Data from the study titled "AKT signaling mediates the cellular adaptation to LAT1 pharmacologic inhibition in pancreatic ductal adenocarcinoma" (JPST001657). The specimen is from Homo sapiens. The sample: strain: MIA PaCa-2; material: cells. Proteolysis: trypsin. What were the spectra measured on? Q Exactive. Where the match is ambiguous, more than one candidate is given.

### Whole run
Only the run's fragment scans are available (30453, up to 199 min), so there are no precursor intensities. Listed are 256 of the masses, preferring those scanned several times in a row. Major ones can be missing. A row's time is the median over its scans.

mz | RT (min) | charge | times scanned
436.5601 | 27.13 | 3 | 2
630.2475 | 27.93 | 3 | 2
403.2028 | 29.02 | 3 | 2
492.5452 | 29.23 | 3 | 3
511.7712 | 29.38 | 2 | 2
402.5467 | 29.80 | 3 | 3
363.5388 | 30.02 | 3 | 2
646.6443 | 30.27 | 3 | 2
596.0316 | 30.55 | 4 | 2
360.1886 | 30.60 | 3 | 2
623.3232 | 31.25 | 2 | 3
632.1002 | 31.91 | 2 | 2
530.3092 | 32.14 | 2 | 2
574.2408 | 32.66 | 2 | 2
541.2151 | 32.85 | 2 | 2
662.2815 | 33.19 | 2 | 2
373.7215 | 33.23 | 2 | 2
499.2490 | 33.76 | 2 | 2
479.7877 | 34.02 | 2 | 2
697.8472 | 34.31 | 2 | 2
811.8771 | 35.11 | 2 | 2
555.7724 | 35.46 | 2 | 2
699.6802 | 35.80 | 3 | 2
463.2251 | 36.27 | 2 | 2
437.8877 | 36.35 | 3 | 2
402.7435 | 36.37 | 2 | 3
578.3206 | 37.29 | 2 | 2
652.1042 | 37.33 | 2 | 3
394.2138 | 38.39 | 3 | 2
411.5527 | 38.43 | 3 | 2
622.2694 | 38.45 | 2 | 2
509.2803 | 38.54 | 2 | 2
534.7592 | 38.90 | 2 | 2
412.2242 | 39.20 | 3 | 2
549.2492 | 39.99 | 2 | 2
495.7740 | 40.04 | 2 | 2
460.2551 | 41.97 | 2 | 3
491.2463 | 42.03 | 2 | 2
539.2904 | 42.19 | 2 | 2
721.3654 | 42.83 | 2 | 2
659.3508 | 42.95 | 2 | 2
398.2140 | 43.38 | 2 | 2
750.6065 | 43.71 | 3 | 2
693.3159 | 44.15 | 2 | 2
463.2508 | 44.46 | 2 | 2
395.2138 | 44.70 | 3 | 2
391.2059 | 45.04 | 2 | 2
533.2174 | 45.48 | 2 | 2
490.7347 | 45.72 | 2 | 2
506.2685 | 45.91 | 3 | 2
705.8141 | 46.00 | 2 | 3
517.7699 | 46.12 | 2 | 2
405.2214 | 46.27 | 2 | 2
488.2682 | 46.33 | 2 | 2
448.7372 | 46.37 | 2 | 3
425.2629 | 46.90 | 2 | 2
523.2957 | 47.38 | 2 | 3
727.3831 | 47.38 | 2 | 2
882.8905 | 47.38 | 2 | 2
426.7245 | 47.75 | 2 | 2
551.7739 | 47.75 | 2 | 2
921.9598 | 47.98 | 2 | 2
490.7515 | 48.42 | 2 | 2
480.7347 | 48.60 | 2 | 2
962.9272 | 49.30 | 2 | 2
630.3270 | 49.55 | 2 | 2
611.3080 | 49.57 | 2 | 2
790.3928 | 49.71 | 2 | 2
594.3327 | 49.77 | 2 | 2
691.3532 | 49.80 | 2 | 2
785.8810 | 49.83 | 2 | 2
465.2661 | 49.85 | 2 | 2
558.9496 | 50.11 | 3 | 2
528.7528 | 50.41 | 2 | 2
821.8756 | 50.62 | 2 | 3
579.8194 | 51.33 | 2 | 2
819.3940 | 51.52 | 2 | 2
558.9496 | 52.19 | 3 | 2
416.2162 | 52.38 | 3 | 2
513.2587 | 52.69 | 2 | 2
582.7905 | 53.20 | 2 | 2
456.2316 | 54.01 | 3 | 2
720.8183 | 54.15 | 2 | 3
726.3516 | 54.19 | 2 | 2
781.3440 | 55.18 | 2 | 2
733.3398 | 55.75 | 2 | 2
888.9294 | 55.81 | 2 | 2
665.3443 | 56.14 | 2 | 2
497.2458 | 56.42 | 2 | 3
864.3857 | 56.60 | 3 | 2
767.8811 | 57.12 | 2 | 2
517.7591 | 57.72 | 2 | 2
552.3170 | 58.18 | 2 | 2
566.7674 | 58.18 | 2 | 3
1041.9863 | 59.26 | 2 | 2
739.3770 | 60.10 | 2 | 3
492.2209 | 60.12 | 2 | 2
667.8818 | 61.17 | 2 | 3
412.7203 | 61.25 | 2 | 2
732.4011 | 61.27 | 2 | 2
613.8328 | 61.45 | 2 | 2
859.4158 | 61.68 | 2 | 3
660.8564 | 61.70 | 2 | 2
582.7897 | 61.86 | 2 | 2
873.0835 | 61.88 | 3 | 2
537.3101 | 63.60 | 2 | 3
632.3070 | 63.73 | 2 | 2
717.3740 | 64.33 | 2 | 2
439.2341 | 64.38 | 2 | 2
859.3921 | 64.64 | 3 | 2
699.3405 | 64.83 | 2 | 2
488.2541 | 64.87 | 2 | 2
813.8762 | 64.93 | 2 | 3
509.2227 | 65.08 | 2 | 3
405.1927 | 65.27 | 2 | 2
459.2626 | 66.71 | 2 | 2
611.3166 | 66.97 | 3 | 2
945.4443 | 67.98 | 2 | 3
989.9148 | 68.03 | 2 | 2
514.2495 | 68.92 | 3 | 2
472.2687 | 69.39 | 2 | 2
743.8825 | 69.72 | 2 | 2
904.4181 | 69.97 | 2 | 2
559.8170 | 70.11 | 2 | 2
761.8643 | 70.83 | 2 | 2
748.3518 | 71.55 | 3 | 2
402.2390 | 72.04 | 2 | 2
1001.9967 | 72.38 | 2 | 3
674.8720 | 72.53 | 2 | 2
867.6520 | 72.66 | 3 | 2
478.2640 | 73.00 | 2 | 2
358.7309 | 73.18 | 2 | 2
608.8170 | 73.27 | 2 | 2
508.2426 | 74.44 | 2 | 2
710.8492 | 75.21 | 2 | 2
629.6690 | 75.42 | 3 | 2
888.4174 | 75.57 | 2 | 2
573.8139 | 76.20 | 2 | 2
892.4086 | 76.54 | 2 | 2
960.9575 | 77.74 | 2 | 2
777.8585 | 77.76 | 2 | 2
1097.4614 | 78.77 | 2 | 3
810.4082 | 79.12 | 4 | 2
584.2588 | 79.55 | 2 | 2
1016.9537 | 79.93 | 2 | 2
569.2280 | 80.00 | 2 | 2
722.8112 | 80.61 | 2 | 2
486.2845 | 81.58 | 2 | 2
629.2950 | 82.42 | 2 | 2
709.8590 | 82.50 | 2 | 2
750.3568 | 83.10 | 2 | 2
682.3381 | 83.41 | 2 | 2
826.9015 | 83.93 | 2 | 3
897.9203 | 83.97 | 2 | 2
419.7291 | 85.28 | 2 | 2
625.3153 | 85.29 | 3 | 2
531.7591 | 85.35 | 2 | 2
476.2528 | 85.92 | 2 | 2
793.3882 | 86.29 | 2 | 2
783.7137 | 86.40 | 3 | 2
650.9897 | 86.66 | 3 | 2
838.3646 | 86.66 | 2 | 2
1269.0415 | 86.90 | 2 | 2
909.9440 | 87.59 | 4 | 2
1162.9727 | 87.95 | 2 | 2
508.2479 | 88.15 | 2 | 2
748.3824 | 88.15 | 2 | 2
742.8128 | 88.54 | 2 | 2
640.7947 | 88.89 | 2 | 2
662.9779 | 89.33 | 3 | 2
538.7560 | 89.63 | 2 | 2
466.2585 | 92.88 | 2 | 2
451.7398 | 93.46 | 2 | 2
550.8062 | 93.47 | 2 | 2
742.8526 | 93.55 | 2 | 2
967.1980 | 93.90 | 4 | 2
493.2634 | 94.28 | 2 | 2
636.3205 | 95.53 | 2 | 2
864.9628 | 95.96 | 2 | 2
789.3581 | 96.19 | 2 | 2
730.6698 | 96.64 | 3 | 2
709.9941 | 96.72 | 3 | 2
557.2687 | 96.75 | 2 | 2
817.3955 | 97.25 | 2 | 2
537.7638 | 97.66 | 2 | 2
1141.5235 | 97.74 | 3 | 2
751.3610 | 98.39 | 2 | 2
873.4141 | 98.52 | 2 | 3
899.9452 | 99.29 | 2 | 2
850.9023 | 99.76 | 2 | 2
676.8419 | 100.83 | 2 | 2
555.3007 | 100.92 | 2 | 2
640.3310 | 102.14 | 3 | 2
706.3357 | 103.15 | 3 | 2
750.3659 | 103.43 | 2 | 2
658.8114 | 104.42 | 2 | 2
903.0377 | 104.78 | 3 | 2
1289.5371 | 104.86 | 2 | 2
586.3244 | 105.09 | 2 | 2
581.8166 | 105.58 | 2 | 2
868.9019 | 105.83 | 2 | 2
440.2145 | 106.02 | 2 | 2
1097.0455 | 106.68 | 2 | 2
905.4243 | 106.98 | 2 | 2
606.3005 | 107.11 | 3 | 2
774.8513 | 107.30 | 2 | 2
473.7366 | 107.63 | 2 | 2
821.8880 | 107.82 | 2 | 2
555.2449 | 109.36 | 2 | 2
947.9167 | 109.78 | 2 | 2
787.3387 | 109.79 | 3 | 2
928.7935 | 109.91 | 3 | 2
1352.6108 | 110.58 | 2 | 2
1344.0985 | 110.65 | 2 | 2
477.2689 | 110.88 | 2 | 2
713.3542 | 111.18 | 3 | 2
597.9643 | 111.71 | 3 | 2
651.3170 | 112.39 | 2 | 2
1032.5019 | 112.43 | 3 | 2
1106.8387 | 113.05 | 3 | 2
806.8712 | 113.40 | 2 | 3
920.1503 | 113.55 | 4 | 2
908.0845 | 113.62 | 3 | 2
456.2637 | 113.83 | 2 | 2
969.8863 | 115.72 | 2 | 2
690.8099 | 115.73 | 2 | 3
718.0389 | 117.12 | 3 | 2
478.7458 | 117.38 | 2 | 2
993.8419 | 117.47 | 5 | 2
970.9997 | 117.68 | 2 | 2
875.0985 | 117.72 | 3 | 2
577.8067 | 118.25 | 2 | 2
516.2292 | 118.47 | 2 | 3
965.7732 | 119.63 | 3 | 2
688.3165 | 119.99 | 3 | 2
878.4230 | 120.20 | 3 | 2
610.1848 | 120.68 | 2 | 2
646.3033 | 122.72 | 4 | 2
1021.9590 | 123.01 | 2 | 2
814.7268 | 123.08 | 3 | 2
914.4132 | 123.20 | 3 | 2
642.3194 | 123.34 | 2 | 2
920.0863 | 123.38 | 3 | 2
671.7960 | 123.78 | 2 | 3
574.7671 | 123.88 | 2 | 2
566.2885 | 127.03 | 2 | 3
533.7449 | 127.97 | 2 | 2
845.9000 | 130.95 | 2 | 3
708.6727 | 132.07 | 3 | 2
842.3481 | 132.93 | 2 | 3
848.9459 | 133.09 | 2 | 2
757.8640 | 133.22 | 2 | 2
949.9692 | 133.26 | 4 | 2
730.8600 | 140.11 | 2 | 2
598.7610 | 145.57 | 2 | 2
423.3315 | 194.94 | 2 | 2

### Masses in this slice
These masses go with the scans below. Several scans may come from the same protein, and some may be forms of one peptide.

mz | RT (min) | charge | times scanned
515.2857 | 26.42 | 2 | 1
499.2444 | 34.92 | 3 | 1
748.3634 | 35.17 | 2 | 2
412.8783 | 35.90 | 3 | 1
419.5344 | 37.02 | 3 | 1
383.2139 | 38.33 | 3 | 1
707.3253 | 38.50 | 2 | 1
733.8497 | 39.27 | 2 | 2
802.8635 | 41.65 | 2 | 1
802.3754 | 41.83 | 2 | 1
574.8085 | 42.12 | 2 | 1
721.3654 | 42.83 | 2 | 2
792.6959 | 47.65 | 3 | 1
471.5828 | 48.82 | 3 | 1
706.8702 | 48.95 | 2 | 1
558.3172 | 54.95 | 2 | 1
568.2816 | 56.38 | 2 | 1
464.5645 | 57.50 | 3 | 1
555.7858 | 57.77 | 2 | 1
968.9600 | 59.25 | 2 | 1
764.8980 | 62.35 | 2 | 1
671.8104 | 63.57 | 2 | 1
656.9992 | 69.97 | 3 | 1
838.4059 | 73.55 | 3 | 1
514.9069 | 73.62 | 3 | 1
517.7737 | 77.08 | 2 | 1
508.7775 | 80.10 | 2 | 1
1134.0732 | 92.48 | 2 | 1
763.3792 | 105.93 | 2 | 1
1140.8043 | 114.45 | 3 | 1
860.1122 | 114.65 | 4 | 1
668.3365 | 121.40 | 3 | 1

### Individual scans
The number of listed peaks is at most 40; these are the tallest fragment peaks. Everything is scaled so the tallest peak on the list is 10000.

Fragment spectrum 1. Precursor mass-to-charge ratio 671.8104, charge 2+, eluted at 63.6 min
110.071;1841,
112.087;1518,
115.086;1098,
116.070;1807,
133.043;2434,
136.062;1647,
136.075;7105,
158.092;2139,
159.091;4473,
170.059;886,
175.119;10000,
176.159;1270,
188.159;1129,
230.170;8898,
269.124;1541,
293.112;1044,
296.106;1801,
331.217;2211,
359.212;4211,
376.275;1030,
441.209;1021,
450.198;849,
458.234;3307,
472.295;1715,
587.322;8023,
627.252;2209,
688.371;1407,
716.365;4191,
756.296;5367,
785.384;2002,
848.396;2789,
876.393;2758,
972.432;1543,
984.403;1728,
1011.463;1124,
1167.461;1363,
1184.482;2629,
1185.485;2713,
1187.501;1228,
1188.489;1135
Fragment assignments: 175.119 y1 +R | 627.252 y4 +C(+57.02)YE | 756.296 y5 +E | 984.403 y7 +LD | 359.212 b1 +(+229.16)-E | 472.295 b2 +L | 587.322 b3 +D | 716.365 b4 +E | 876.393 b5 +C(+57.02) | 158.092 y1-NH3 | 450.198 y3-NH3 | 331.217 a1 | 688.371 a4 | 848.396 a5 | 293.112 internal YE | 112.087 imm. R-NH3 | 133.043 imm. C(cam) | 136.075 imm. Y | 230.170 intact tag
Likeliest peptide: (+229.16)-ELDEC(+57.02)YER
Probability: 0.99
Alternatives: none

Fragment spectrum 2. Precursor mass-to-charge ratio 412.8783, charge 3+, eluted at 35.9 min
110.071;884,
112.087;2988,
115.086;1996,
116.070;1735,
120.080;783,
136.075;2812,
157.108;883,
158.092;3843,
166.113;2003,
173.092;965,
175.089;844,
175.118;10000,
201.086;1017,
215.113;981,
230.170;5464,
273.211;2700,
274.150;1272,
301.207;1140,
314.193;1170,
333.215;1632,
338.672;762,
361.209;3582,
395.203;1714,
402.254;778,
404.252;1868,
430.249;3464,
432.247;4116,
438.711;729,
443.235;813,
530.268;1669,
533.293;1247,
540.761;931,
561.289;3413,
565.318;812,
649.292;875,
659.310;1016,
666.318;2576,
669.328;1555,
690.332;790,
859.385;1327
Fragment assignments: 175.118 y1 +R | 166.113 y2^2 +R | 274.150 y4^2 +SE | 338.672 y5^2 +E | 438.711 y7^2 +AE | 361.209 b1 +(+229.16)-M | 432.247 b2 +A | 561.289 b3 +E | 690.332 b4 +E | 157.108 y1-H2O | 158.092 y1-NH3 | 314.193 y2-NH3 | 443.235 y3-NH3 | 530.268 y4-NH3 | 659.310 y5-NH3 | 859.385 y7-NH3 | 333.215 a1 | 404.252 a2 | 533.293 a3 | 173.092 internal AE-CO | 201.086 internal AE | 112.087 imm. R-NH3 | 230.170 intact tag
Likeliest peptide: (+229.16)-MAEESERR
Probability: 0.99
Alternatives: none

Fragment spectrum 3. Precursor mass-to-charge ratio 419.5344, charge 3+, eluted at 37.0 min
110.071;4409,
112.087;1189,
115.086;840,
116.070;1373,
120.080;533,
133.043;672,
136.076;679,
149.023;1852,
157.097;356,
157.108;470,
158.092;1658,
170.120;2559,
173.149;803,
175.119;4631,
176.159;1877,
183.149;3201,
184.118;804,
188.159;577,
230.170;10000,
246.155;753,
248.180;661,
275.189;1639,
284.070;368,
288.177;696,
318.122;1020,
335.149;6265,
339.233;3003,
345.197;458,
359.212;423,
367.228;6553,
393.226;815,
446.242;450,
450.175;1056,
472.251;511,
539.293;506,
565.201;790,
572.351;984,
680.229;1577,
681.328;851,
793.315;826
Fragment assignments: 175.119 y1 +R | 335.149 y2 +C(+57.02) | 450.175 y3 +D | 565.201 y4 +D | 680.229 y5 +D | 793.315 y6 +I | 367.228 b1 +(+229.16)-H | 184.118 b1^2 | 157.108 y1-H2O | 158.092 y1-NH3 | 318.122 y2-NH3 | 339.233 a1 | 110.071 imm. H | 112.087 imm. R-NH3 | 133.043 imm. C(cam) | 230.170 intact tag
Likeliest peptide: (+229.16)-HPIDDDC(+57.02)R
Probability: 0.99
Alternatives: none

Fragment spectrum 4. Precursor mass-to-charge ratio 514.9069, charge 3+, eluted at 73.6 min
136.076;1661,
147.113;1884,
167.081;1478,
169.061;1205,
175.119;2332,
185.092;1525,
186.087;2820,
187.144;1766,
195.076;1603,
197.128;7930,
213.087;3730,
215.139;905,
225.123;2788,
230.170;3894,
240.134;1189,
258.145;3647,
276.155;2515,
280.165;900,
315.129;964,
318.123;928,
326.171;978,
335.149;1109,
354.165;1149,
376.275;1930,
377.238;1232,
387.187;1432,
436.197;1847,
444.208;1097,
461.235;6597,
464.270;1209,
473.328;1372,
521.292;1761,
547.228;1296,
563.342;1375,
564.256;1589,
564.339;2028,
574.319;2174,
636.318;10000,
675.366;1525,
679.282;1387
Fragment assignments: 175.119 y1 +R | 335.149 y2 +C(+57.02) | 436.197 y3 +T | 564.256 y4 +Q | 679.282 y5 +D | 377.238 b1 +(+229.16)-F | 464.270 b2 +S | 521.292 b3 +G | 636.318 b4 +D | 318.123 y2-NH3 | 547.228 y4-NH3 | 230.170 intact tag
Likeliest peptide: (+229.16)-FSGDLDDQTC(+57.02)R
Probability: 0.99
Alternatives: none

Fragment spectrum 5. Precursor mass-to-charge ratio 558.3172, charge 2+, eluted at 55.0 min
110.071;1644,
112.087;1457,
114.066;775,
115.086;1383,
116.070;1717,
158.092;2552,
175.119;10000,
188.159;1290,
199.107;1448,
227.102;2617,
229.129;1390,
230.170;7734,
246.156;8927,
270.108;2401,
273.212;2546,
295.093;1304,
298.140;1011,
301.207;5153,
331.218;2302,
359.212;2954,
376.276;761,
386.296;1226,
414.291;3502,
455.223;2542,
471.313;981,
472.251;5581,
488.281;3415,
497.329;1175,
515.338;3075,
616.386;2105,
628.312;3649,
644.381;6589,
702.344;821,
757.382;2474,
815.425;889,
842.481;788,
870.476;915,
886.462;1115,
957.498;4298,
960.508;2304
Fragment assignments: 175.119 y1 +R | 246.156 y2 +A | 472.251 y4 +PE | 702.344 y6 +TE | 815.425 y7 +L | 301.207 b1 +(+229.16)-A | 414.291 b2 +L | 515.338 b3 +T | 644.381 b4 +E | 870.476 b6 +PE | 158.092 y1-NH3 | 229.129 y2-NH3 | 455.223 y4-NH3 | 497.329 b3-H2O | 273.212 a1 | 386.296 a2 | 616.386 a4 | 842.481 a6 | 199.107 internal EP-CO | 227.102 internal EP | 298.140 internal PEA | 112.087 imm. R-NH3 | 230.170 intact tag
Likeliest peptide: (+229.16)-ALTEPEAR
Probability: 0.99
Alternatives: none

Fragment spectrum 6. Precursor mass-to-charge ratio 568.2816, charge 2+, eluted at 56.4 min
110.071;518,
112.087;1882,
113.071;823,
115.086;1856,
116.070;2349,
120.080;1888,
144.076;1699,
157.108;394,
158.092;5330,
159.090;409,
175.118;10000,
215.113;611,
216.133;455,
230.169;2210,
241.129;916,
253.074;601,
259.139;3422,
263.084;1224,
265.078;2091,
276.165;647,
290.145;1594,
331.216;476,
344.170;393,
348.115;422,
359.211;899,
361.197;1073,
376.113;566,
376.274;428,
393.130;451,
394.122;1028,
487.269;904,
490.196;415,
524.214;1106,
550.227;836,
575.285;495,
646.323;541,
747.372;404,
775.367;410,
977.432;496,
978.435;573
Fragment assignments: 175.118 y1 +R | 361.197 y2 +W | 359.211 b1 +(+229.16)-E | 575.285 b3 +ES | 646.323 b4 +A | 775.367 b5 +E | 157.108 y1-H2O | 158.092 y1-NH3 | 344.170 y2-NH3 | 331.216 a1 | 747.372 a5 | 112.087 imm. R-NH3 | 159.090 imm. W | 230.169 intact tag
Likeliest peptide: (+229.16)-EESAEWR
Probability: 0.80
Alternatives: none

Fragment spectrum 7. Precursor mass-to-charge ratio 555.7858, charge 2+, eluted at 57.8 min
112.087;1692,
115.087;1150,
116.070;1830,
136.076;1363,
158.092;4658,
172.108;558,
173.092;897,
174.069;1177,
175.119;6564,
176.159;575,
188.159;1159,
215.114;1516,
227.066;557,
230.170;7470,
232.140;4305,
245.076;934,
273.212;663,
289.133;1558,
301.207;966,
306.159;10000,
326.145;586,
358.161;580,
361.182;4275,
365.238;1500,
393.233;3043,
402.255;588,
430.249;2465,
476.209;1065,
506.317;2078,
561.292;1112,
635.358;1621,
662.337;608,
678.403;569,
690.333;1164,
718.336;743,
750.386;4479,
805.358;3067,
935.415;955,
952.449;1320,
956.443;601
Fragment assignments: 175.119 y1 +R | 232.140 y2 +G | 361.182 y3 +E | 476.209 y4 +D | 718.336 y6 +LE | 393.233 b1 +(+229.16)-Y | 506.317 b2 +L | 635.358 b3 +E | 750.386 b4 +D | 158.092 y1-NH3 | 215.114 y2-NH3 | 365.238 a1 | 227.066 internal ED-H2O | 245.076 internal ED | 358.161 internal LED | 112.087 imm. R-NH3 | 136.076 imm. Y | 230.170 intact tag
Likeliest peptide: (+229.16)-YLEDEGR
Probability: 0.99
Alternatives: none

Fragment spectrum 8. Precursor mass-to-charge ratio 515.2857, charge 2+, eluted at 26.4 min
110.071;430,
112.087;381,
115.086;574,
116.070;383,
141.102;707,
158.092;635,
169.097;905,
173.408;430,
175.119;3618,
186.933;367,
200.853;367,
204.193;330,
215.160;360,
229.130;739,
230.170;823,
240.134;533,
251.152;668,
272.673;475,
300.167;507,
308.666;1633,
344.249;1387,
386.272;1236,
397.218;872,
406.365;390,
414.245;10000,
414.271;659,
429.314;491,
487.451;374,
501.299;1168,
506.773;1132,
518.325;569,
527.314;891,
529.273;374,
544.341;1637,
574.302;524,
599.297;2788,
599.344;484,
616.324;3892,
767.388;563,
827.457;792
Fragment assignments: 175.119 y1 +R | 414.245 y4 +PAA | 529.273 y5 +D | 386.272 b1 +(+229.16)-R | 501.299 b2 +D | 616.324 b3 +D | 158.092 y1-NH3 | 229.130 y2-NH3 | 300.167 y3-NH3 | 397.218 y4-NH3 | 599.297 b3-NH3 | 767.388 b5-NH3 | 506.773 prec-NH3^2 | 141.102 internal PA-CO | 169.097 internal PA | 240.134 internal PAA | 112.087 imm. R-NH3 | 230.170 intact tag
Likeliest peptide: (+229.16)-RDDPAAR
Probability: 0.90
Alternatives: none

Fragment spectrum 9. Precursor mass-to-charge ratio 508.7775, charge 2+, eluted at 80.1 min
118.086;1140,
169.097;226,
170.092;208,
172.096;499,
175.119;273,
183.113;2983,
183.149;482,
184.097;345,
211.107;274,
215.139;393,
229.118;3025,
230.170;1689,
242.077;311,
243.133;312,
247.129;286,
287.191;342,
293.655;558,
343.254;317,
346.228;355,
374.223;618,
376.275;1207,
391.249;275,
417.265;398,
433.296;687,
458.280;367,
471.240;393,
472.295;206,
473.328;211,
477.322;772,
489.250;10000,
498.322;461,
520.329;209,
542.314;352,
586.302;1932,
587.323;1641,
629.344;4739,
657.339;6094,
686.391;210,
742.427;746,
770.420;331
Fragment assignments: 118.086 y1 +V | 247.129 y2 +E | 287.191 b1 +(+229.16)-G | 374.223 b2 +S | 489.250 b3 +D | 586.302 b4 +P | 657.339 b5 +A | 770.420 b6 +I | 229.118 y2-H2O | 471.240 b3-H2O | 346.228 a2 | 629.344 a5 | 742.427 a6 | 169.097 internal PA | 215.139 internal IE-CO | 243.133 internal IE | 230.170 intact tag
Likeliest peptide: (+229.16)-GSDPAIEV
Probability: 0.99
Alternatives: none

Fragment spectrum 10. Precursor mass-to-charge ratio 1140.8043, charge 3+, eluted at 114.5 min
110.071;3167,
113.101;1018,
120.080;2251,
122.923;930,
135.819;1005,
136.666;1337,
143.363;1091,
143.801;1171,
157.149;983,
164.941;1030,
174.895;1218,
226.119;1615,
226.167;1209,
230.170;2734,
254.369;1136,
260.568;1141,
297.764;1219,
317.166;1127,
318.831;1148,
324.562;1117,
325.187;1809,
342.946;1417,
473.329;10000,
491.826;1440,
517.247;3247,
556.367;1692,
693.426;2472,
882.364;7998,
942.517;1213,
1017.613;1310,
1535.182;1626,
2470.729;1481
Fragment assignments: 473.329 y2 +PK(+229.16) | 517.247 b3 +(+229.16)-DGD | 882.364 b6 +SYD | 556.367 y3-H3PO4 | 693.426 y4-H3PO4 | 1017.613 y7-H3PO4 | 226.119 internal PQ | 325.187 internal PQV | 110.071 imm. H | 120.080 imm. F | 230.170 intact tag
Likeliest peptide: (+229.16)-DGDSYDPYDFS(+79.97)DTEEEMPQVHT(+79.97)PK(+229.16)
Probability: 0.40
Alternatives: (+229.16)-DGDSYDPYDFSDT(+79.97)EEEMPQVHT(+79.97)PK(+229.16), probability 0.25; (+229.16)-DGDSYDPY(+79.97)DFSDTEEEMPQVHT(+79.97)PK(+229.16), probability 0.25
The fragments leave the site open.

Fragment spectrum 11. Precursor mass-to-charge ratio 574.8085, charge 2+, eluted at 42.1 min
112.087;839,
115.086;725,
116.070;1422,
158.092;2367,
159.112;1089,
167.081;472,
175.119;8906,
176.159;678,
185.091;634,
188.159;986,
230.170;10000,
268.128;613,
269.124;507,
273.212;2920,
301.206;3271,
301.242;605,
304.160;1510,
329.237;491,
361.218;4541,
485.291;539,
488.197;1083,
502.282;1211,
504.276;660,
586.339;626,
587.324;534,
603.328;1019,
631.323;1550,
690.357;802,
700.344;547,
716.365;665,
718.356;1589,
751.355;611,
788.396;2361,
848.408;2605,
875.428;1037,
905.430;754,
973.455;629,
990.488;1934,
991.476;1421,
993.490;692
Fragment assignments: 175.119 y1 +R | 361.218 y3 +SV | 751.355 y7 | 848.408 y8 +P | 301.206 b1 +(+229.16)-A | 485.291 b3 +PS | 586.339 b4 +T | 788.396 b6 +SD | 875.428 b7 +S | 158.092 y1-NH3 | 273.212 a1 | 167.081 internal PS-H2O | 185.091 internal PS | 488.197 internal PSTSD | 112.087 imm. R-NH3 | 230.170 intact tag
Likeliest peptide: (+229.16)-APSTSDSVR
Probability: 0.99
Alternatives: none

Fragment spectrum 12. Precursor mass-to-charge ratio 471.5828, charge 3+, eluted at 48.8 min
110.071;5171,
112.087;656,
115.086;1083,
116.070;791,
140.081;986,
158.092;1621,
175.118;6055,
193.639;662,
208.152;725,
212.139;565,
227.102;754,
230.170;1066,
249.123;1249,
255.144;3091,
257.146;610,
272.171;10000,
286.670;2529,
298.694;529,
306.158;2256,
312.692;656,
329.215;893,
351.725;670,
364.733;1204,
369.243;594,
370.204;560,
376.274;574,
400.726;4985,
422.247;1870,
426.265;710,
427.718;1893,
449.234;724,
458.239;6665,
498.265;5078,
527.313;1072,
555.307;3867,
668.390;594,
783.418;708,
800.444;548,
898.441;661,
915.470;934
Fragment assignments: 175.118 y1 +R | 272.171 y2 +P | 498.265 y4 +PE | 193.639 b1^2 +(+229.16)-R | 286.670 b3^2 +GE | 800.444 b5 +LD | 400.726 b5^2 | 915.470 b6 +D | 458.239 b6^2 | 158.092 y1-NH3 | 255.144 y2-NH3 | 426.265 b2-NH3 | 555.307 b3-NH3 | 668.390 b4-NH3 | 783.418 b5-NH3 | 898.441 b6-NH3 | 449.234 b6-H2O^2 | 227.102 internal PE | 112.087 imm. R-NH3 | 230.170 intact tag
Likeliest peptide: (+229.16)-RGELDDPEPR
Probability: 0.99
Alternatives: none

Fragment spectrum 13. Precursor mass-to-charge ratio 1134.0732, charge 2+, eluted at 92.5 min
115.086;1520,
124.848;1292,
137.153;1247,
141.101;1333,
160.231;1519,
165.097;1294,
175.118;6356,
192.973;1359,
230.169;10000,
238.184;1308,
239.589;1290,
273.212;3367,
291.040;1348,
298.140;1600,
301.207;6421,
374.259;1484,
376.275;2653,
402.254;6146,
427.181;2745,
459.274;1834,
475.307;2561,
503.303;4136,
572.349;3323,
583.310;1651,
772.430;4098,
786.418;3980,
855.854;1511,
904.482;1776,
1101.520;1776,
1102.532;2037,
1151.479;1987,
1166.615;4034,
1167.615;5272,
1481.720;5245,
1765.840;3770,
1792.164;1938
Fragment assignments: 175.118 y1 +R | 572.349 y6 | 772.430 y8 +AE | 1166.615 y12 | 1481.720 y15 +GEE | 301.207 b1 +(+229.16)-A | 402.254 b2 +T | 503.303 b3 +T | 786.418 b6 +PAD | 1101.520 b9 +GEE | 273.212 a1 | 374.259 a2 | 475.307 a3 | 298.140 internal EPA | 427.181 internal EEPA | 230.169 intact tag | 1102.532 b9 isotope | 1167.615 y12 isotope
Likeliest peptide: (+229.16)-ATTPADGEEPAPEAEALAAAR
Probability: 0.90
Alternatives: none

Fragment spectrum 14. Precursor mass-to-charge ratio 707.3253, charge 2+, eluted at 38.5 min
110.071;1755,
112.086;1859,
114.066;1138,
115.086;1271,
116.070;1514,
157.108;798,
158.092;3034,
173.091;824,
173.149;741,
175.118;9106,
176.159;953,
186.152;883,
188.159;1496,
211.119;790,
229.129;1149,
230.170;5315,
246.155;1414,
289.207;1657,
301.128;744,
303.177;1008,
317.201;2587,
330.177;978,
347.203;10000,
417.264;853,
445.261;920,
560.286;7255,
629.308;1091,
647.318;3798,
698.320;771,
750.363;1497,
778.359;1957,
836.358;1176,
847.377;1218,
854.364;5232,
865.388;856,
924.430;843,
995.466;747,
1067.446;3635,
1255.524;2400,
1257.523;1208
Fragment assignments: 175.118 y1 +R | 246.155 y2 +A | 347.203 y3 +T | 854.364 y8 | 317.201 b1 +(+229.16)-S | 445.261 b2 +Q | 560.286 b3 +D | 647.318 b4 +S | 778.359 b5 +M | 865.388 b6 +S | 1067.446 b8 +SD | 157.108 y1-H2O | 158.092 y1-NH3 | 229.129 y2-NH3 | 330.177 y3-NH3 | 836.358 y8-H2O | 629.308 b4-H2O | 847.377 b6-H2O | 289.207 a1 | 417.264 a2 | 750.363 a5 | 698.320 prec-H2O^2 | 173.091 internal TA | 112.086 imm. R-NH3 | 230.170 intact tag
Likeliest peptide: (+229.16)-SQDSMSSDTAR
Probability: 0.99
Alternatives: none

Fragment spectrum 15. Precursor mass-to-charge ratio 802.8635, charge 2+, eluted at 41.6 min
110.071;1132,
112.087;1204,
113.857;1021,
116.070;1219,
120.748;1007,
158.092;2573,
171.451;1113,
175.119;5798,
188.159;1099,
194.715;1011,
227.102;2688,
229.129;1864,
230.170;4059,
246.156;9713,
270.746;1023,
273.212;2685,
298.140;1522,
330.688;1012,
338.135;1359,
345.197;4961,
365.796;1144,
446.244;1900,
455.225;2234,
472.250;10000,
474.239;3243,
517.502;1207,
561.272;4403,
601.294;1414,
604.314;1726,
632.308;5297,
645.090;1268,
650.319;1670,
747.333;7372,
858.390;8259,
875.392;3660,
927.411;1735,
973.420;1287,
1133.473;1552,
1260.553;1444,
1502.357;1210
Fragment assignments: 175.119 y1 +R | 246.156 y2 +A | 472.250 y4 +PE | 601.294 y5 +E | 858.390 y7 +QE | 973.420 y8 +N(+0.98) | 345.197 b1 +(+229.16)-D | 474.239 b2 +E | 561.272 b3 +S | 632.308 b4 +A | 747.333 b5 +N(+0.98) | 875.392 b6 +Q | 1133.473 b8 +EE | 158.092 y1-NH3 | 229.129 y2-NH3 | 455.225 y4-NH3 | 446.244 a2 | 604.314 a4 | 227.102 internal EP | 298.140 internal PEA | 112.087 imm. R-NH3 | 230.170 intact tag
Likeliest peptide: (+229.16)-DESAN(+0.98)QEEPEAR
Probability: 0.99
Alternatives: none

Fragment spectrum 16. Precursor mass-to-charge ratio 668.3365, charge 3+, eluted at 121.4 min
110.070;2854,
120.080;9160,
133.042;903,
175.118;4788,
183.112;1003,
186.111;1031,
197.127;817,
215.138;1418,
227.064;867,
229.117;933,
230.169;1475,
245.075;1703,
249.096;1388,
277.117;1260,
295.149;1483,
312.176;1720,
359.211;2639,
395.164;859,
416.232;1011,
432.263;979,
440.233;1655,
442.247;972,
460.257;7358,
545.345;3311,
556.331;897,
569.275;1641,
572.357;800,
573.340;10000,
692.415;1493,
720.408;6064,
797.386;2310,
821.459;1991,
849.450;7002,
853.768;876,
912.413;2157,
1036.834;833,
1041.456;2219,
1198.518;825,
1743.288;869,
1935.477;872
Fragment assignments: 175.118 y1 +R | 312.176 y2 +H | 440.233 y3 +Q | 569.275 y4 +E | 797.386 y6 +EV | 912.413 y7 +D | 1041.456 y8 +E | 359.211 b1 +(+229.16)-E | 460.257 b2 +T | 573.340 b3 +I | 720.408 b4 +F | 849.450 b5 +E | 295.149 y2-NH3 | 442.247 b2-H2O | 432.263 a2 | 545.345 a3 | 692.415 a4 | 821.459 a5 | 197.127 internal TI-H2O | 215.138 internal TI | 227.064 internal ED-H2O | 229.117 internal EV | 245.075 internal ED | 277.117 internal FE | 395.164 internal EQH | 110.070 imm. H | 120.080 imm. F | 230.169 intact tag
Likeliest peptide: (+229.16)-ETIFELEDEVEQHR
Probability: 0.99
Alternatives: none

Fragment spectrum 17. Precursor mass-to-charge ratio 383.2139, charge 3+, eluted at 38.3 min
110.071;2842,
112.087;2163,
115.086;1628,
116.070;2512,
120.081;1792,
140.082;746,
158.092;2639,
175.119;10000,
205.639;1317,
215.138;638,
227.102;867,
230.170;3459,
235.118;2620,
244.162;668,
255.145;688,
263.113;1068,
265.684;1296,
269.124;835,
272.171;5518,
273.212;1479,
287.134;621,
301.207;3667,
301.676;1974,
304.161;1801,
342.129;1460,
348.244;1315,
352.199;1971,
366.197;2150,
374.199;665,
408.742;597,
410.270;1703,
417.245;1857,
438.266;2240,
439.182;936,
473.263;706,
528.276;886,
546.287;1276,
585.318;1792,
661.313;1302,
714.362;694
Fragment assignments: 175.119 y1 +R | 304.161 y2 +E | 417.245 y3 +L | 546.287 y4 +E | 661.313 y5 +D | 244.162 b2^2 +(+229.16)-TR | 301.676 b3^2 +D | 366.197 b4^2 +E | 158.092 y1-NH3 | 287.134 y2-NH3 | 528.276 y4-H2O | 585.318 b3-NH3 | 714.362 b4-NH3 | 112.087 imm. R-NH3 | 230.170 intact tag
Likeliest peptide: (+229.16)-TRDELER
Probability: 0.99
Alternatives: none

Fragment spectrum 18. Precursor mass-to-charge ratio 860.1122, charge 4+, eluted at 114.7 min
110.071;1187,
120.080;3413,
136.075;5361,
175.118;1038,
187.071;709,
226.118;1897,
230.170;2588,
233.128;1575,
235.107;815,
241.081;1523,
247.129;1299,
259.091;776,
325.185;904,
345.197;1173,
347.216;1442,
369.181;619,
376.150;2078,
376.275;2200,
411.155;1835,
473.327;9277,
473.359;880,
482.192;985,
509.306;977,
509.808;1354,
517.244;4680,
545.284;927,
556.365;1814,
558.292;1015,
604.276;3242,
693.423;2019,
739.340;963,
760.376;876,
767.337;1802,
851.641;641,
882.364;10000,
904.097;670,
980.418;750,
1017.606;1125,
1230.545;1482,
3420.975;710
Fragment assignments: 376.275 y1 +K(+229.16) | 473.327 y2 +P | 558.292 y7^2 | 345.197 b1 +(+229.16)-D | 517.244 b3 +GD | 604.276 b4 +S | 767.337 b5 +Y | 882.364 b6 +D | 556.365 y3-H3PO4 | 693.423 y4-H3PO4 | 347.216 y4-H3PO4^2 | 1017.606 y7-H3PO4 | 509.306 y7-H3PO4^2 | 739.340 a5 | 226.118 internal PQ | 235.107 internal FS | 241.081 internal EE-H2O | 259.091 internal EE | 325.185 internal PQV | 376.150 internal YDP | 110.071 imm. H | 120.080 imm. F | 136.075 imm. Y | 230.170 intact tag | 509.808 y7-H3PO4^2 isotope
Likeliest peptide: (+229.16)-DGDSYDPY(+79.97)DFSDTEEEM(+15.99)PQVHT(+79.97)PK(+229.16) isolated at M+1
Probability: 0.35
Alternatives: (+229.16)-DGDSYDPYDFS(+79.97)DTEEEM(+15.99)PQVHT(+79.97)PK(+229.16) isolated at M+1, probability 0.35; (+229.16)-DGDSYDPYDFSDT(+79.97)EEEM(+15.99)PQVHT(+79.97)PK(+229.16) isolated at M+1, probability 0.20
The fragments leave the site open.

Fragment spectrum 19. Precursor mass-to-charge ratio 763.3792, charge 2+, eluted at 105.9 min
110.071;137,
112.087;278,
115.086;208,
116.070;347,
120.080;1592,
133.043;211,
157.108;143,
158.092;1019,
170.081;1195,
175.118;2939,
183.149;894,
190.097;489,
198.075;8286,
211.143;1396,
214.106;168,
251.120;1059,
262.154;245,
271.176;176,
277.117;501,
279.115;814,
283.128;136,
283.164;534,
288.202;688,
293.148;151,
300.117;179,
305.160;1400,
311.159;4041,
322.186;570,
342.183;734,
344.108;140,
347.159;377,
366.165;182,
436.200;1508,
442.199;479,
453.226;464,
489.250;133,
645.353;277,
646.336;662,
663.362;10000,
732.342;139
Fragment assignments: none
Likeliest peptide: not identified

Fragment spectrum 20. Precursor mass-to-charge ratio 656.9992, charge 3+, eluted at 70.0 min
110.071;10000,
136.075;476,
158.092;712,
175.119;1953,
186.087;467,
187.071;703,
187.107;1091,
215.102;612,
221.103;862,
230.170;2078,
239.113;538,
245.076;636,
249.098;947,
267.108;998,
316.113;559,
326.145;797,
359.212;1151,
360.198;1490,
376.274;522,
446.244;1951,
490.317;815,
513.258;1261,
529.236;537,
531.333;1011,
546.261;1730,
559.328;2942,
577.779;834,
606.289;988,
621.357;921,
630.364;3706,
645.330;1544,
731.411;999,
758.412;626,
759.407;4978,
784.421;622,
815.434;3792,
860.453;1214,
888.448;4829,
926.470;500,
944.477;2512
Fragment assignments: 175.119 y1 +R | 360.198 y3 +GQ | 546.261 y5 +GE | 645.330 y6 +V | 758.412 y7 +L | 815.434 y8 +G | 944.477 y9 +E | 359.212 b1 +(+229.16)-E | 446.244 b2 +S | 559.328 b3 +L | 630.364 b4 +A | 759.407 b5 +E | 888.448 b6 +E | 513.258 b7^2 +H | 577.779 b8^2 +E | 606.289 b9^2 +G | 158.092 y1-NH3 | 529.236 y5-NH3 | 926.470 y9-H2O | 531.333 a3 | 731.411 a5 | 860.453 a6 | 186.087 internal GQ | 187.071 internal EG | 239.113 internal EH-CO | 249.098 internal EH-H2O | 267.108 internal EH | 110.071 imm. H | 230.170 intact tag
Likeliest peptide: (+229.16)-ESLAEEHEGLVGEGQR
Probability: 0.99
Alternatives: none

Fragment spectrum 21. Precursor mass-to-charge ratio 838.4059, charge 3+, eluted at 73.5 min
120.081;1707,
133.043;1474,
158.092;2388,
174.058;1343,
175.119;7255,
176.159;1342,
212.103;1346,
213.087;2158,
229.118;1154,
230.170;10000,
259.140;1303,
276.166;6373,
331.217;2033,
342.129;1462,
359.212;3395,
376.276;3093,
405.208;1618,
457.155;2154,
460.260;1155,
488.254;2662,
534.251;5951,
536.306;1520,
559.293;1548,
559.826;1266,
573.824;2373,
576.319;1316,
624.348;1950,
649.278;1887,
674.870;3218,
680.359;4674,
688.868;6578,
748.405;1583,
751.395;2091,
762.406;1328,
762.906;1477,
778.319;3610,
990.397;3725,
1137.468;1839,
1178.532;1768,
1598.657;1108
Fragment assignments: 175.119 y1 +R | 276.166 y2 +T | 405.208 y3 +E | 534.251 y4 +E | 649.278 y5 +D | 778.319 y6 +E | 990.397 y8 +PD | 1137.468 y9 +F | 359.212 b1 +(+229.16)-E | 488.254 b2 +E | 559.293 b3 +A | 573.824 b6^2 +K(+229.16)TE | 624.348 b7^2 +T | 688.868 b8^2 +E | 762.406 b9^2 +F | 158.092 y1-NH3 | 259.140 y2-NH3 | 680.359 b8-NH3^2 | 331.217 a1 | 460.260 a2 | 213.087 internal PD | 342.129 internal PDE | 457.155 internal PDED | 120.081 imm. F | 230.170 intact tag | 762.906 b9^2 isotope
Likeliest peptide: (+229.16)-EEAK(+229.16)TETEFPDEDEETR
Probability: 0.99
Alternatives: none

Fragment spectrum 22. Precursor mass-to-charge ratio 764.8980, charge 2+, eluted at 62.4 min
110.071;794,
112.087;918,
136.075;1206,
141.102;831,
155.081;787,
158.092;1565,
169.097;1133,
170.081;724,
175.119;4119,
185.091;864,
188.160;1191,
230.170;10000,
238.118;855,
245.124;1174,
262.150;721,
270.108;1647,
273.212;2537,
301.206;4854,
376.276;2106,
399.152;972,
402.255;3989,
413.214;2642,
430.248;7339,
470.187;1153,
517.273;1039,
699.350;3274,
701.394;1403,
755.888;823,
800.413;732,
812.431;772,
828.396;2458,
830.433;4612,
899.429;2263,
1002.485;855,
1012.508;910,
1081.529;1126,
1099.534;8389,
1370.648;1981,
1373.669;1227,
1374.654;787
Fragment assignments: 175.119 y1 +R | 262.150 y2 +S | 517.273 y5 +SPA | 701.394 y7 +AL | 830.433 y8 +E | 1002.485 y10 +GD | 301.206 b1 +(+229.16)-A | 430.248 b2 +E | 699.350 b5 +PGD | 828.396 b6 +E | 899.429 b7 +A | 1012.508 b8 +L | 1099.534 b9 +S | 158.092 y1-NH3 | 245.124 y2-NH3 | 413.214 y4-NH3 | 812.431 y8-H2O | 1081.529 b9-H2O | 273.212 a1 | 402.255 a2 | 755.888 prec-H2O^2 | 141.102 internal PA-CO | 155.081 internal PG | 169.097 internal PA | 185.091 internal SP | 270.108 internal PGD | 399.152 internal EPGD | 470.187 internal PGDEA | 112.087 imm. R-NH3 | 230.170 intact tag
Likeliest peptide: (+229.16)-AEPGDEALSPASR
Probability: 0.90
Alternatives: none

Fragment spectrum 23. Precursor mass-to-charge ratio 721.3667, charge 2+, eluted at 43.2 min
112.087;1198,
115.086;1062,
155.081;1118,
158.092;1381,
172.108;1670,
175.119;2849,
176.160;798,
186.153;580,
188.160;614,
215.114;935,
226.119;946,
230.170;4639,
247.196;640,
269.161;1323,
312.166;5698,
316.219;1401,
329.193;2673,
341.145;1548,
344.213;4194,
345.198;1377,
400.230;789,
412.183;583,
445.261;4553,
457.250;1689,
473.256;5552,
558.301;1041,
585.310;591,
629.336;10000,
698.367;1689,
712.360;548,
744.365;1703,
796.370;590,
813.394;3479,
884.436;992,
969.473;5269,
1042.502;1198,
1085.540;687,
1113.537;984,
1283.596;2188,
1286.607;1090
Fragment assignments: 175.119 y1 +R | 329.193 y3 +PG | 400.230 y4 +A | 457.250 y5 +G | 558.301 y6 +T | 629.336 y7 +A | 744.365 y8 +N(+0.98) | 969.473 y10 +PQ | 344.213 b1 +(+229.16)-N | 473.256 b2 +E | 698.367 b4 +PQ | 813.394 b5 +N(+0.98) | 884.436 b6 +A | 1042.502 b8 +TG | 1113.537 b9 +A | 158.092 y1-NH3 | 215.114 y2-NH3 | 312.166 y3-NH3 | 796.370 b5-NH3 | 316.219 a1 | 445.261 a2 | 1085.540 a9 | 712.360 prec-H2O^2 | 155.081 internal PG | 226.119 internal PQ | 341.145 internal PQN(+0.98) | 412.183 internal PQN(+0.98)A | 112.087 imm. R-NH3 | 230.170 intact tag
Likeliest peptide: (+229.16)-NEPQN(+0.98)ATGAPGR
Probability: 0.99
Alternatives: none

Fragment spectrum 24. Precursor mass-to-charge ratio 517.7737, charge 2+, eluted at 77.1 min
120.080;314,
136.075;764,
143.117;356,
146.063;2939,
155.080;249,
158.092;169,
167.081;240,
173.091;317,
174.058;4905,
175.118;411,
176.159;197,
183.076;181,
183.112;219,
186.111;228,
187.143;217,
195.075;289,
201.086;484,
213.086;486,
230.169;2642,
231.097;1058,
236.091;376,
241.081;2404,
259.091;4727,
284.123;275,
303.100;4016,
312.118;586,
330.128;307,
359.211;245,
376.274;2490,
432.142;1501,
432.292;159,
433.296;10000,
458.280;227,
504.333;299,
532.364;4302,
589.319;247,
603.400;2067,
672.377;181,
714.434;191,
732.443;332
Fragment assignments: 376.274 y1 +K(+229.16) | 504.333 y3 +GA | 732.443 y5 +DL | 174.058 b1 +(+42.01)-M | 303.100 b2 +E | 714.434 y5-H2O | 146.063 a1 | 230.169 intact tag
Likeliest peptide: (+42.01)-MEDLGAK(+229.16)
Probability: 0.30
Alternatives: none

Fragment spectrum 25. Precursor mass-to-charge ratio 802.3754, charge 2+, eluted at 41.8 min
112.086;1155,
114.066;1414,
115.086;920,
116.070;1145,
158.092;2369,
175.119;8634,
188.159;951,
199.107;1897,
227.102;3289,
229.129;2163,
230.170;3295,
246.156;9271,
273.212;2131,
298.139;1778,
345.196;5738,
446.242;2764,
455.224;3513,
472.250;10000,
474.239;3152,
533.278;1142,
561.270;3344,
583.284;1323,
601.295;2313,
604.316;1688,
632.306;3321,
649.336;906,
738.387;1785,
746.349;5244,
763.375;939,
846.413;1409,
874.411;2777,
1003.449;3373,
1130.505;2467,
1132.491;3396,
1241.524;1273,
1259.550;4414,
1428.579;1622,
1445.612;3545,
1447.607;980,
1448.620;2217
Against scan 15, this peptide measures about 0.98 Da lighter. Recurring here: scan 15's b1, b2, b3, b4, y1, y2, y4 and y5. Shifted by that mass: scan 15's b5 to 746.349, b6 to 874.411, b8 to 1132.491.
Fragment assignments: 175.119 y1 +R | 246.156 y2 +A | 472.250 y4 +PE | 601.295 y5 +E | 1130.505 y10 | 1259.550 y11 +E | 345.196 b1 +(+229.16)-D | 474.239 b2 +E | 561.270 b3 +S | 632.306 b4 +A | 746.349 b5 +N | 874.411 b6 +Q | 1003.449 b7 +E | 1132.491 b8 +E | 158.092 y1-NH3 | 229.129 y2-NH3 | 455.224 y4-NH3 | 583.284 y5-H2O | 446.242 a2 | 533.278 a3 | 604.316 a4 | 846.413 a6 | 199.107 internal EP-CO | 227.102 internal EP | 298.139 internal PEA | 112.086 imm. R-NH3 | 230.170 intact tag
Likeliest peptide: (+229.16)-DESANQEEPEAR
Probability: 0.99
Alternatives: none

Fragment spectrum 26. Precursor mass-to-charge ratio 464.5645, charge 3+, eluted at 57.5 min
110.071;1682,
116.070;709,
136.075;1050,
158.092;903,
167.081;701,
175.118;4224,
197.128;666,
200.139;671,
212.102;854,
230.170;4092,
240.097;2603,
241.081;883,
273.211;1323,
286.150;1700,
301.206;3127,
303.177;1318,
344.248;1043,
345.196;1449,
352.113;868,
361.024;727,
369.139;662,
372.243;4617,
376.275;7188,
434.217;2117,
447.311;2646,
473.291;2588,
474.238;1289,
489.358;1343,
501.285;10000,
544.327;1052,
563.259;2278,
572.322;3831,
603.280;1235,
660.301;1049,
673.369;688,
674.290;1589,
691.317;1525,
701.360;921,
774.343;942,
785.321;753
Fragment assignments: 175.118 y1 +R | 303.177 y2 +Q | 434.217 y3 +M | 563.259 y4 +E | 691.317 y5 +Q | 301.206 b1 +(+229.16)-A | 372.243 b2 +A | 501.285 b3 +E | 572.322 b4 +A | 701.360 b5 +E | 158.092 y1-NH3 | 286.150 y2-NH3 | 674.290 y5-NH3 | 273.211 a1 | 344.248 a2 | 473.291 a3 | 544.327 a4 | 673.369 a5 | 230.170 intact tag
Likeliest peptide: (+229.16)-AAEAEQEMQR
Probability: 0.99
Alternatives: none

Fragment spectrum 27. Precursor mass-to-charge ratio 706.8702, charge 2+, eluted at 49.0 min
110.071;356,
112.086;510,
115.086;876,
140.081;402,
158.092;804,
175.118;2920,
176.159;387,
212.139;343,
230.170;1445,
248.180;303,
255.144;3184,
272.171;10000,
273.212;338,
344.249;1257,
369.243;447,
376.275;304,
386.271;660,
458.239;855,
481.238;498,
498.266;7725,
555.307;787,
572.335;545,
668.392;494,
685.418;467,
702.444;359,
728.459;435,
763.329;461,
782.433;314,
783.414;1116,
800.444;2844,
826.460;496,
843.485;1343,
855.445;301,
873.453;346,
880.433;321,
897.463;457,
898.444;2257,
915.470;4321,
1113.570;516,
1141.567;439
The same neutral mass as scan 12, in a different charge state and at about the same time. Recurring here: that scan's b5, b6, b6^2, y1, y2 and y4.
Fragment assignments: 175.118 y1 +R | 272.171 y2 +P | 498.266 y4 +PE | 386.271 b1 +(+229.16)-R | 572.335 b3 +GE | 685.418 b4 +L | 800.444 b5 +D | 915.470 b6 +D | 458.239 b6^2 | 1141.567 b8 +PE | 158.092 y1-NH3 | 255.144 y2-NH3 | 481.238 y4-NH3 | 555.307 b3-NH3 | 668.392 b4-NH3 | 782.433 b5-H2O | 783.414 b5-NH3 | 897.463 b6-H2O | 898.444 b6-NH3 | 1113.570 a8 | 112.086 imm. R-NH3 | 230.170 intact tag
Likeliest peptide: (+229.16)-RGELDDPEPR
Probability: 0.99
Alternatives: none

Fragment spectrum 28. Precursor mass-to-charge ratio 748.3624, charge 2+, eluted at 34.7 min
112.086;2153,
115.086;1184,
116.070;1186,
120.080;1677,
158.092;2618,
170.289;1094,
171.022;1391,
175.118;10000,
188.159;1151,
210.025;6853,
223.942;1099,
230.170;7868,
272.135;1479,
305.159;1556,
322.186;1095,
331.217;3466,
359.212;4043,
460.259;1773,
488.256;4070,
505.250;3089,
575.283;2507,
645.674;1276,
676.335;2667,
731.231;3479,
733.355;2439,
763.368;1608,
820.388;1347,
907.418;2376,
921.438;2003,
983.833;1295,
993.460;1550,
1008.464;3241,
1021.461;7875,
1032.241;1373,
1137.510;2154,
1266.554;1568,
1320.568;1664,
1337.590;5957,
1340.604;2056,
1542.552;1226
Fragment assignments: 175.118 y1 +R | 733.355 y7 | 820.388 y8 +S | 921.438 y9 +T | 1008.464 y10 +S | 1137.510 y11 +E | 359.212 b1 +(+229.16)-E | 488.256 b2 +E | 575.283 b3 +S | 676.335 b4 +T | 763.368 b5 +S | 907.418 b7 +SG | 1021.461 b8 +N | 158.092 y1-NH3 | 272.135 y2-NH3 | 331.217 a1 | 460.259 a2 | 993.460 a8 | 112.086 imm. R-NH3 | 230.170 intact tag
Likeliest peptide: (+229.16)-EESTSSGNVSNR
Probability: 0.99
Alternatives: none

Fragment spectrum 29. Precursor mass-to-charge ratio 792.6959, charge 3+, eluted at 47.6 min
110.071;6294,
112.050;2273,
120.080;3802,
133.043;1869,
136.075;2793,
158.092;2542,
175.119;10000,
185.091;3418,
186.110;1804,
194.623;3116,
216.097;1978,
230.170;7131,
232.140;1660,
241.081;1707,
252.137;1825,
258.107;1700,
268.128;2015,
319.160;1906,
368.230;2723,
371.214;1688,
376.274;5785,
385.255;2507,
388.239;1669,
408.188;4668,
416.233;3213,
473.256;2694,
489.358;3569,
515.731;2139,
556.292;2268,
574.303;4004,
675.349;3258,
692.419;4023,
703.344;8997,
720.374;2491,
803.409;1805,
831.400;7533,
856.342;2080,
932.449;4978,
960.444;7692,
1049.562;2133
Fragment assignments: 175.119 y1 +R | 388.239 y3 +GR | 194.623 y3^2 | 252.137 y4^2 +D | 515.731 y9^2 | 416.233 b2 +(+229.16)-GE | 473.256 b3 +G | 574.303 b4 +T | 703.344 b5 +E | 831.400 b6 +Q | 960.444 b7 +E | 158.092 y1-NH3 | 371.214 y3-NH3 | 186.110 y3-NH3^2 | 556.292 b4-H2O | 675.349 a5 | 803.409 a6 | 932.449 a7 | 185.091 internal PS | 258.107 internal EQ | 230.170 intact tag
Likeliest peptide: (+229.16)-GEGTEQEPSTTPEADDDGRR
Probability: 0.99
Alternatives: none

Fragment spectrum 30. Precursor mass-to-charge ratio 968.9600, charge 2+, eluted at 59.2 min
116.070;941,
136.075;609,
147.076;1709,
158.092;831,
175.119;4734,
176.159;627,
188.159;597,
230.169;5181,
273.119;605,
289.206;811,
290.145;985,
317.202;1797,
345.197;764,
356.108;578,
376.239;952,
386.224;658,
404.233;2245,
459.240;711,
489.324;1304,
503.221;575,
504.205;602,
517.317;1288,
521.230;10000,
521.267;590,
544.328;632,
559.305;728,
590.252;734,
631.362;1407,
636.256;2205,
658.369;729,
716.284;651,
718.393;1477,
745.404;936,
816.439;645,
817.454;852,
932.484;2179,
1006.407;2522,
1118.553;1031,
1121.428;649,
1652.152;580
Fragment assignments: 175.119 y1 +R | 290.145 y2 +D | 521.230 y5 +GSS | 317.202 b1 +(+229.16)-S | 404.233 b2 +S | 517.317 b3 +I | 631.362 b4 +N | 718.393 b5 +S | 817.454 b6 +V | 932.484 b7 +D | 1118.553 b9 +GE | 158.092 y1-NH3 | 273.119 y2-NH3 | 504.205 y5-NH3 | 386.224 b2-H2O | 289.206 a1 | 376.239 a2 | 489.324 a3 | 230.169 intact tag
Likeliest peptide: (+229.16)-SSINSVDGESPNGSSDR
Probability: 0.99
Alternatives: none
Probably co-isolated: (+229.16)-GQGSVSASVTEGQQNEQ, 2+, precursor 967.97. Ions: 147.076 y1 | 559.305 b4 | 658.369 b5 | 745.404 b6 | 816.439 b7

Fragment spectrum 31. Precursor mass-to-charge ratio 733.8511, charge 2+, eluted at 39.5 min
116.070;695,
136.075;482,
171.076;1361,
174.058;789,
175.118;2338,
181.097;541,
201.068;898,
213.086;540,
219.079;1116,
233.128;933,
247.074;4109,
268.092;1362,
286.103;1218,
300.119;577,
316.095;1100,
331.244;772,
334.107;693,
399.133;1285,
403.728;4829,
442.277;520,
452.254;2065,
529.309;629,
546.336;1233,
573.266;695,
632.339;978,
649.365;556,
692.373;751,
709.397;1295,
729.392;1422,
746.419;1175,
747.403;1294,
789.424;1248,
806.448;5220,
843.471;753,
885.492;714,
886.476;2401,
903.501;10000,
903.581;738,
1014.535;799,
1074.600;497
Fragment assignments: none
Likeliest peptide: unknown

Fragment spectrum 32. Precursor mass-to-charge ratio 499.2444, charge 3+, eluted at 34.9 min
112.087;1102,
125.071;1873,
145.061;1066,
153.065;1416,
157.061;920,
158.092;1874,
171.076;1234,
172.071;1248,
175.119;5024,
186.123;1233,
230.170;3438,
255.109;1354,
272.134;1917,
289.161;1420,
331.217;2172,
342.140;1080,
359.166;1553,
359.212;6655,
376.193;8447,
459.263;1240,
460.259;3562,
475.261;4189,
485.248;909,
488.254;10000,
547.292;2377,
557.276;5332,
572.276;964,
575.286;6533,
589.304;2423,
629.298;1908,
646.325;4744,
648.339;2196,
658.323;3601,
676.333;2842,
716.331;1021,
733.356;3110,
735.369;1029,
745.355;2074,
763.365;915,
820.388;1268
Same neutral mass as scan 28, in a different charge state and at about the same time. Shared peaks include scan 28's b1, b2, b3, b4, b5, y1, y7 and y8.
Fragment assignments: 175.119 y1 +R | 289.161 y2 +N | 376.193 y3 +S | 475.261 y4 +V | 589.304 y5 +N | 646.325 y6 +G | 733.356 y7 +S | 820.388 y8 +S | 359.212 b1 +(+229.16)-E | 488.254 b2 +E | 575.286 b3 +S | 676.333 b4 +T | 763.365 b5 +S | 158.092 y1-NH3 | 272.134 y2-NH3 | 359.166 y3-NH3 | 572.276 y5-NH3 | 629.298 y6-NH3 | 716.331 y7-NH3 | 557.276 b3-H2O | 658.323 b4-H2O | 745.355 b5-H2O | 331.217 a1 | 460.259 a2 | 547.292 a3 | 648.339 a4 | 735.369 a5 | 145.061 internal SG | 172.071 internal GN | 112.087 imm. R-NH3 | 230.170 intact tag
Likeliest peptide: (+229.16)-EESTSSGNVSNR
Probability: 0.99
Alternatives: none

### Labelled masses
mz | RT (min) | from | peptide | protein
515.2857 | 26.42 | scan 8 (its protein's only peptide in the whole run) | (+229.16)-RDDPAAR | KHDRBS1 (rests on one peptide)
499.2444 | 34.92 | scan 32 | (+229.16)-EESTSSGNVSNR | TCEA1
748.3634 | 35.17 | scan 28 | (+229.16)-EESTSSGNVSNR | TCEA1
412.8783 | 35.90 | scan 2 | (+229.16)-MAEESERR | NF2
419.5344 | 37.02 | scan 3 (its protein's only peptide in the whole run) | (+229.16)-HPIDDDC(+57.02)R | BTBD9 (rests on one peptide)
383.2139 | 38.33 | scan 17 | (+229.16)-TRDELER | NF2 (or a close relative)
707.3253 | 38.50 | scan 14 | (+229.16)-SQDSMSSDTAR | MCM3
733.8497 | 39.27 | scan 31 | unknown | -
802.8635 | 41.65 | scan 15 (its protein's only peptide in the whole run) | (+229.16)-DESAN(+0.98)QEEPEAR | VASP (rests on one peptide)
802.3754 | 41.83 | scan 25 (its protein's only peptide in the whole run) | (+229.16)-DESANQEEPEAR | VASP (rests on one peptide)
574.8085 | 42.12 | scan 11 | (+229.16)-APSTSDSVR | TCEA1
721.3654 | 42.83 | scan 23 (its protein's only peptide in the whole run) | (+229.16)-NEPQN(+0.98)ATGAPGR | RAB5C (rests on one peptide)
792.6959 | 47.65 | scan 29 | (+229.16)-GEGTEQEPSTTPEADDDGRR | CPSF1
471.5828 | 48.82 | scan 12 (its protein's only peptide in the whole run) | (+229.16)-RGELDDPEPR | EEF2K (rests on one peptide)
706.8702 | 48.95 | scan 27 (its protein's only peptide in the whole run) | (+229.16)-RGELDDPEPR | EEF2K (rests on one peptide)
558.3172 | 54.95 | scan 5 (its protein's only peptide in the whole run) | (+229.16)-ALTEPEAR | PLK1 (rests on one peptide)
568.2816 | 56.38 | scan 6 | (+229.16)-EESAEWR (uncertain) | SPECC1L, if the peptide is right
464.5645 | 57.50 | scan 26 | (+229.16)-AAEAEQEMQR | NF2
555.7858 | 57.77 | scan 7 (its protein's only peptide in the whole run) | (+229.16)-YLEDEGR | R3HDM4 (rests on one peptide)
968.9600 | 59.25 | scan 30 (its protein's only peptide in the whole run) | (+229.16)-SSINSVDGESPNGSSDR | TBC1D23 (rests on one peptide)
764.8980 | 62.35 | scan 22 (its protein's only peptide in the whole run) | (+229.16)-AEPGDEALSPASR | HELZ2 (rests on one peptide)
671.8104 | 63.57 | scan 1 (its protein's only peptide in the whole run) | (+229.16)-ELDEC(+57.02)YER | ING1 (rests on one peptide)
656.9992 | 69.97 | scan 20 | (+229.16)-ESLAEEHEGLVGEGQR | CPSF1
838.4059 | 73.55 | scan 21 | (+229.16)-EEAK(+229.16)TETEFPDEDEETR | RBM33
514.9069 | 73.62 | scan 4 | (+229.16)-FSGDLDDQTC(+57.02)R | SSB
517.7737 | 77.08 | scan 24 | (+42.01)-MEDLGAK(+229.16) (only a guess) | TBC1D9B (or a close relative), if the peptide is right
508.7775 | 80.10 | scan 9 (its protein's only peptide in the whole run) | (+229.16)-GSDPAIEV | B3GAT3 (rests on one peptide)
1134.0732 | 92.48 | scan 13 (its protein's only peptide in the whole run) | (+229.16)-ATTPADGEEPAPEAEALAAAR | TP53RK (rests on one peptide)
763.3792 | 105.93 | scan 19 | unknown | -
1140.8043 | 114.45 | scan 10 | (+229.16)-DGDSYDPYDFS(+79.97)DTEEEMPQVHT(+79.97)PK(+229.16) (site uncertain) | MCM3
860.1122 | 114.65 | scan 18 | (+229.16)-DGDSYDPY(+79.97)DFSDTEEEM(+15.99)PQVHT(+79.97)PK(+229.16) isolated at M+1 (site uncertain) | MCM3
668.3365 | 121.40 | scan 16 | (+229.16)-ETIFELEDEVEQHR | SPECC1L

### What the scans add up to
- Scans 2, 17 and 26: 3 peptides of Merlin (NF2, P35240). These scans cover residues 352-358, 402-411 and 440-447 of its 595 residues. 1 of the peptides could also come from a close relative.
- Scans 10, 14 and 18: 2 peptides of DNA replication licensing factor MCM3 (MCM3, P25205). These scans cover residues 599-609 and 701-724 of its 808 residues.
- Scans 11, 28 and 32: 2 peptides of Transcription elongation factor A protein 1 (TCEA1, P23193). These scans cover residues 105-116 and 133-141 of its 301 residues.
- Scans 20 and 29: 2 peptides of Cleavage and polyadenylation specificity factor subunit 1 (CPSF1, Q10570). These scans cover residues 167-182 and 552-571 of its 1443 residues.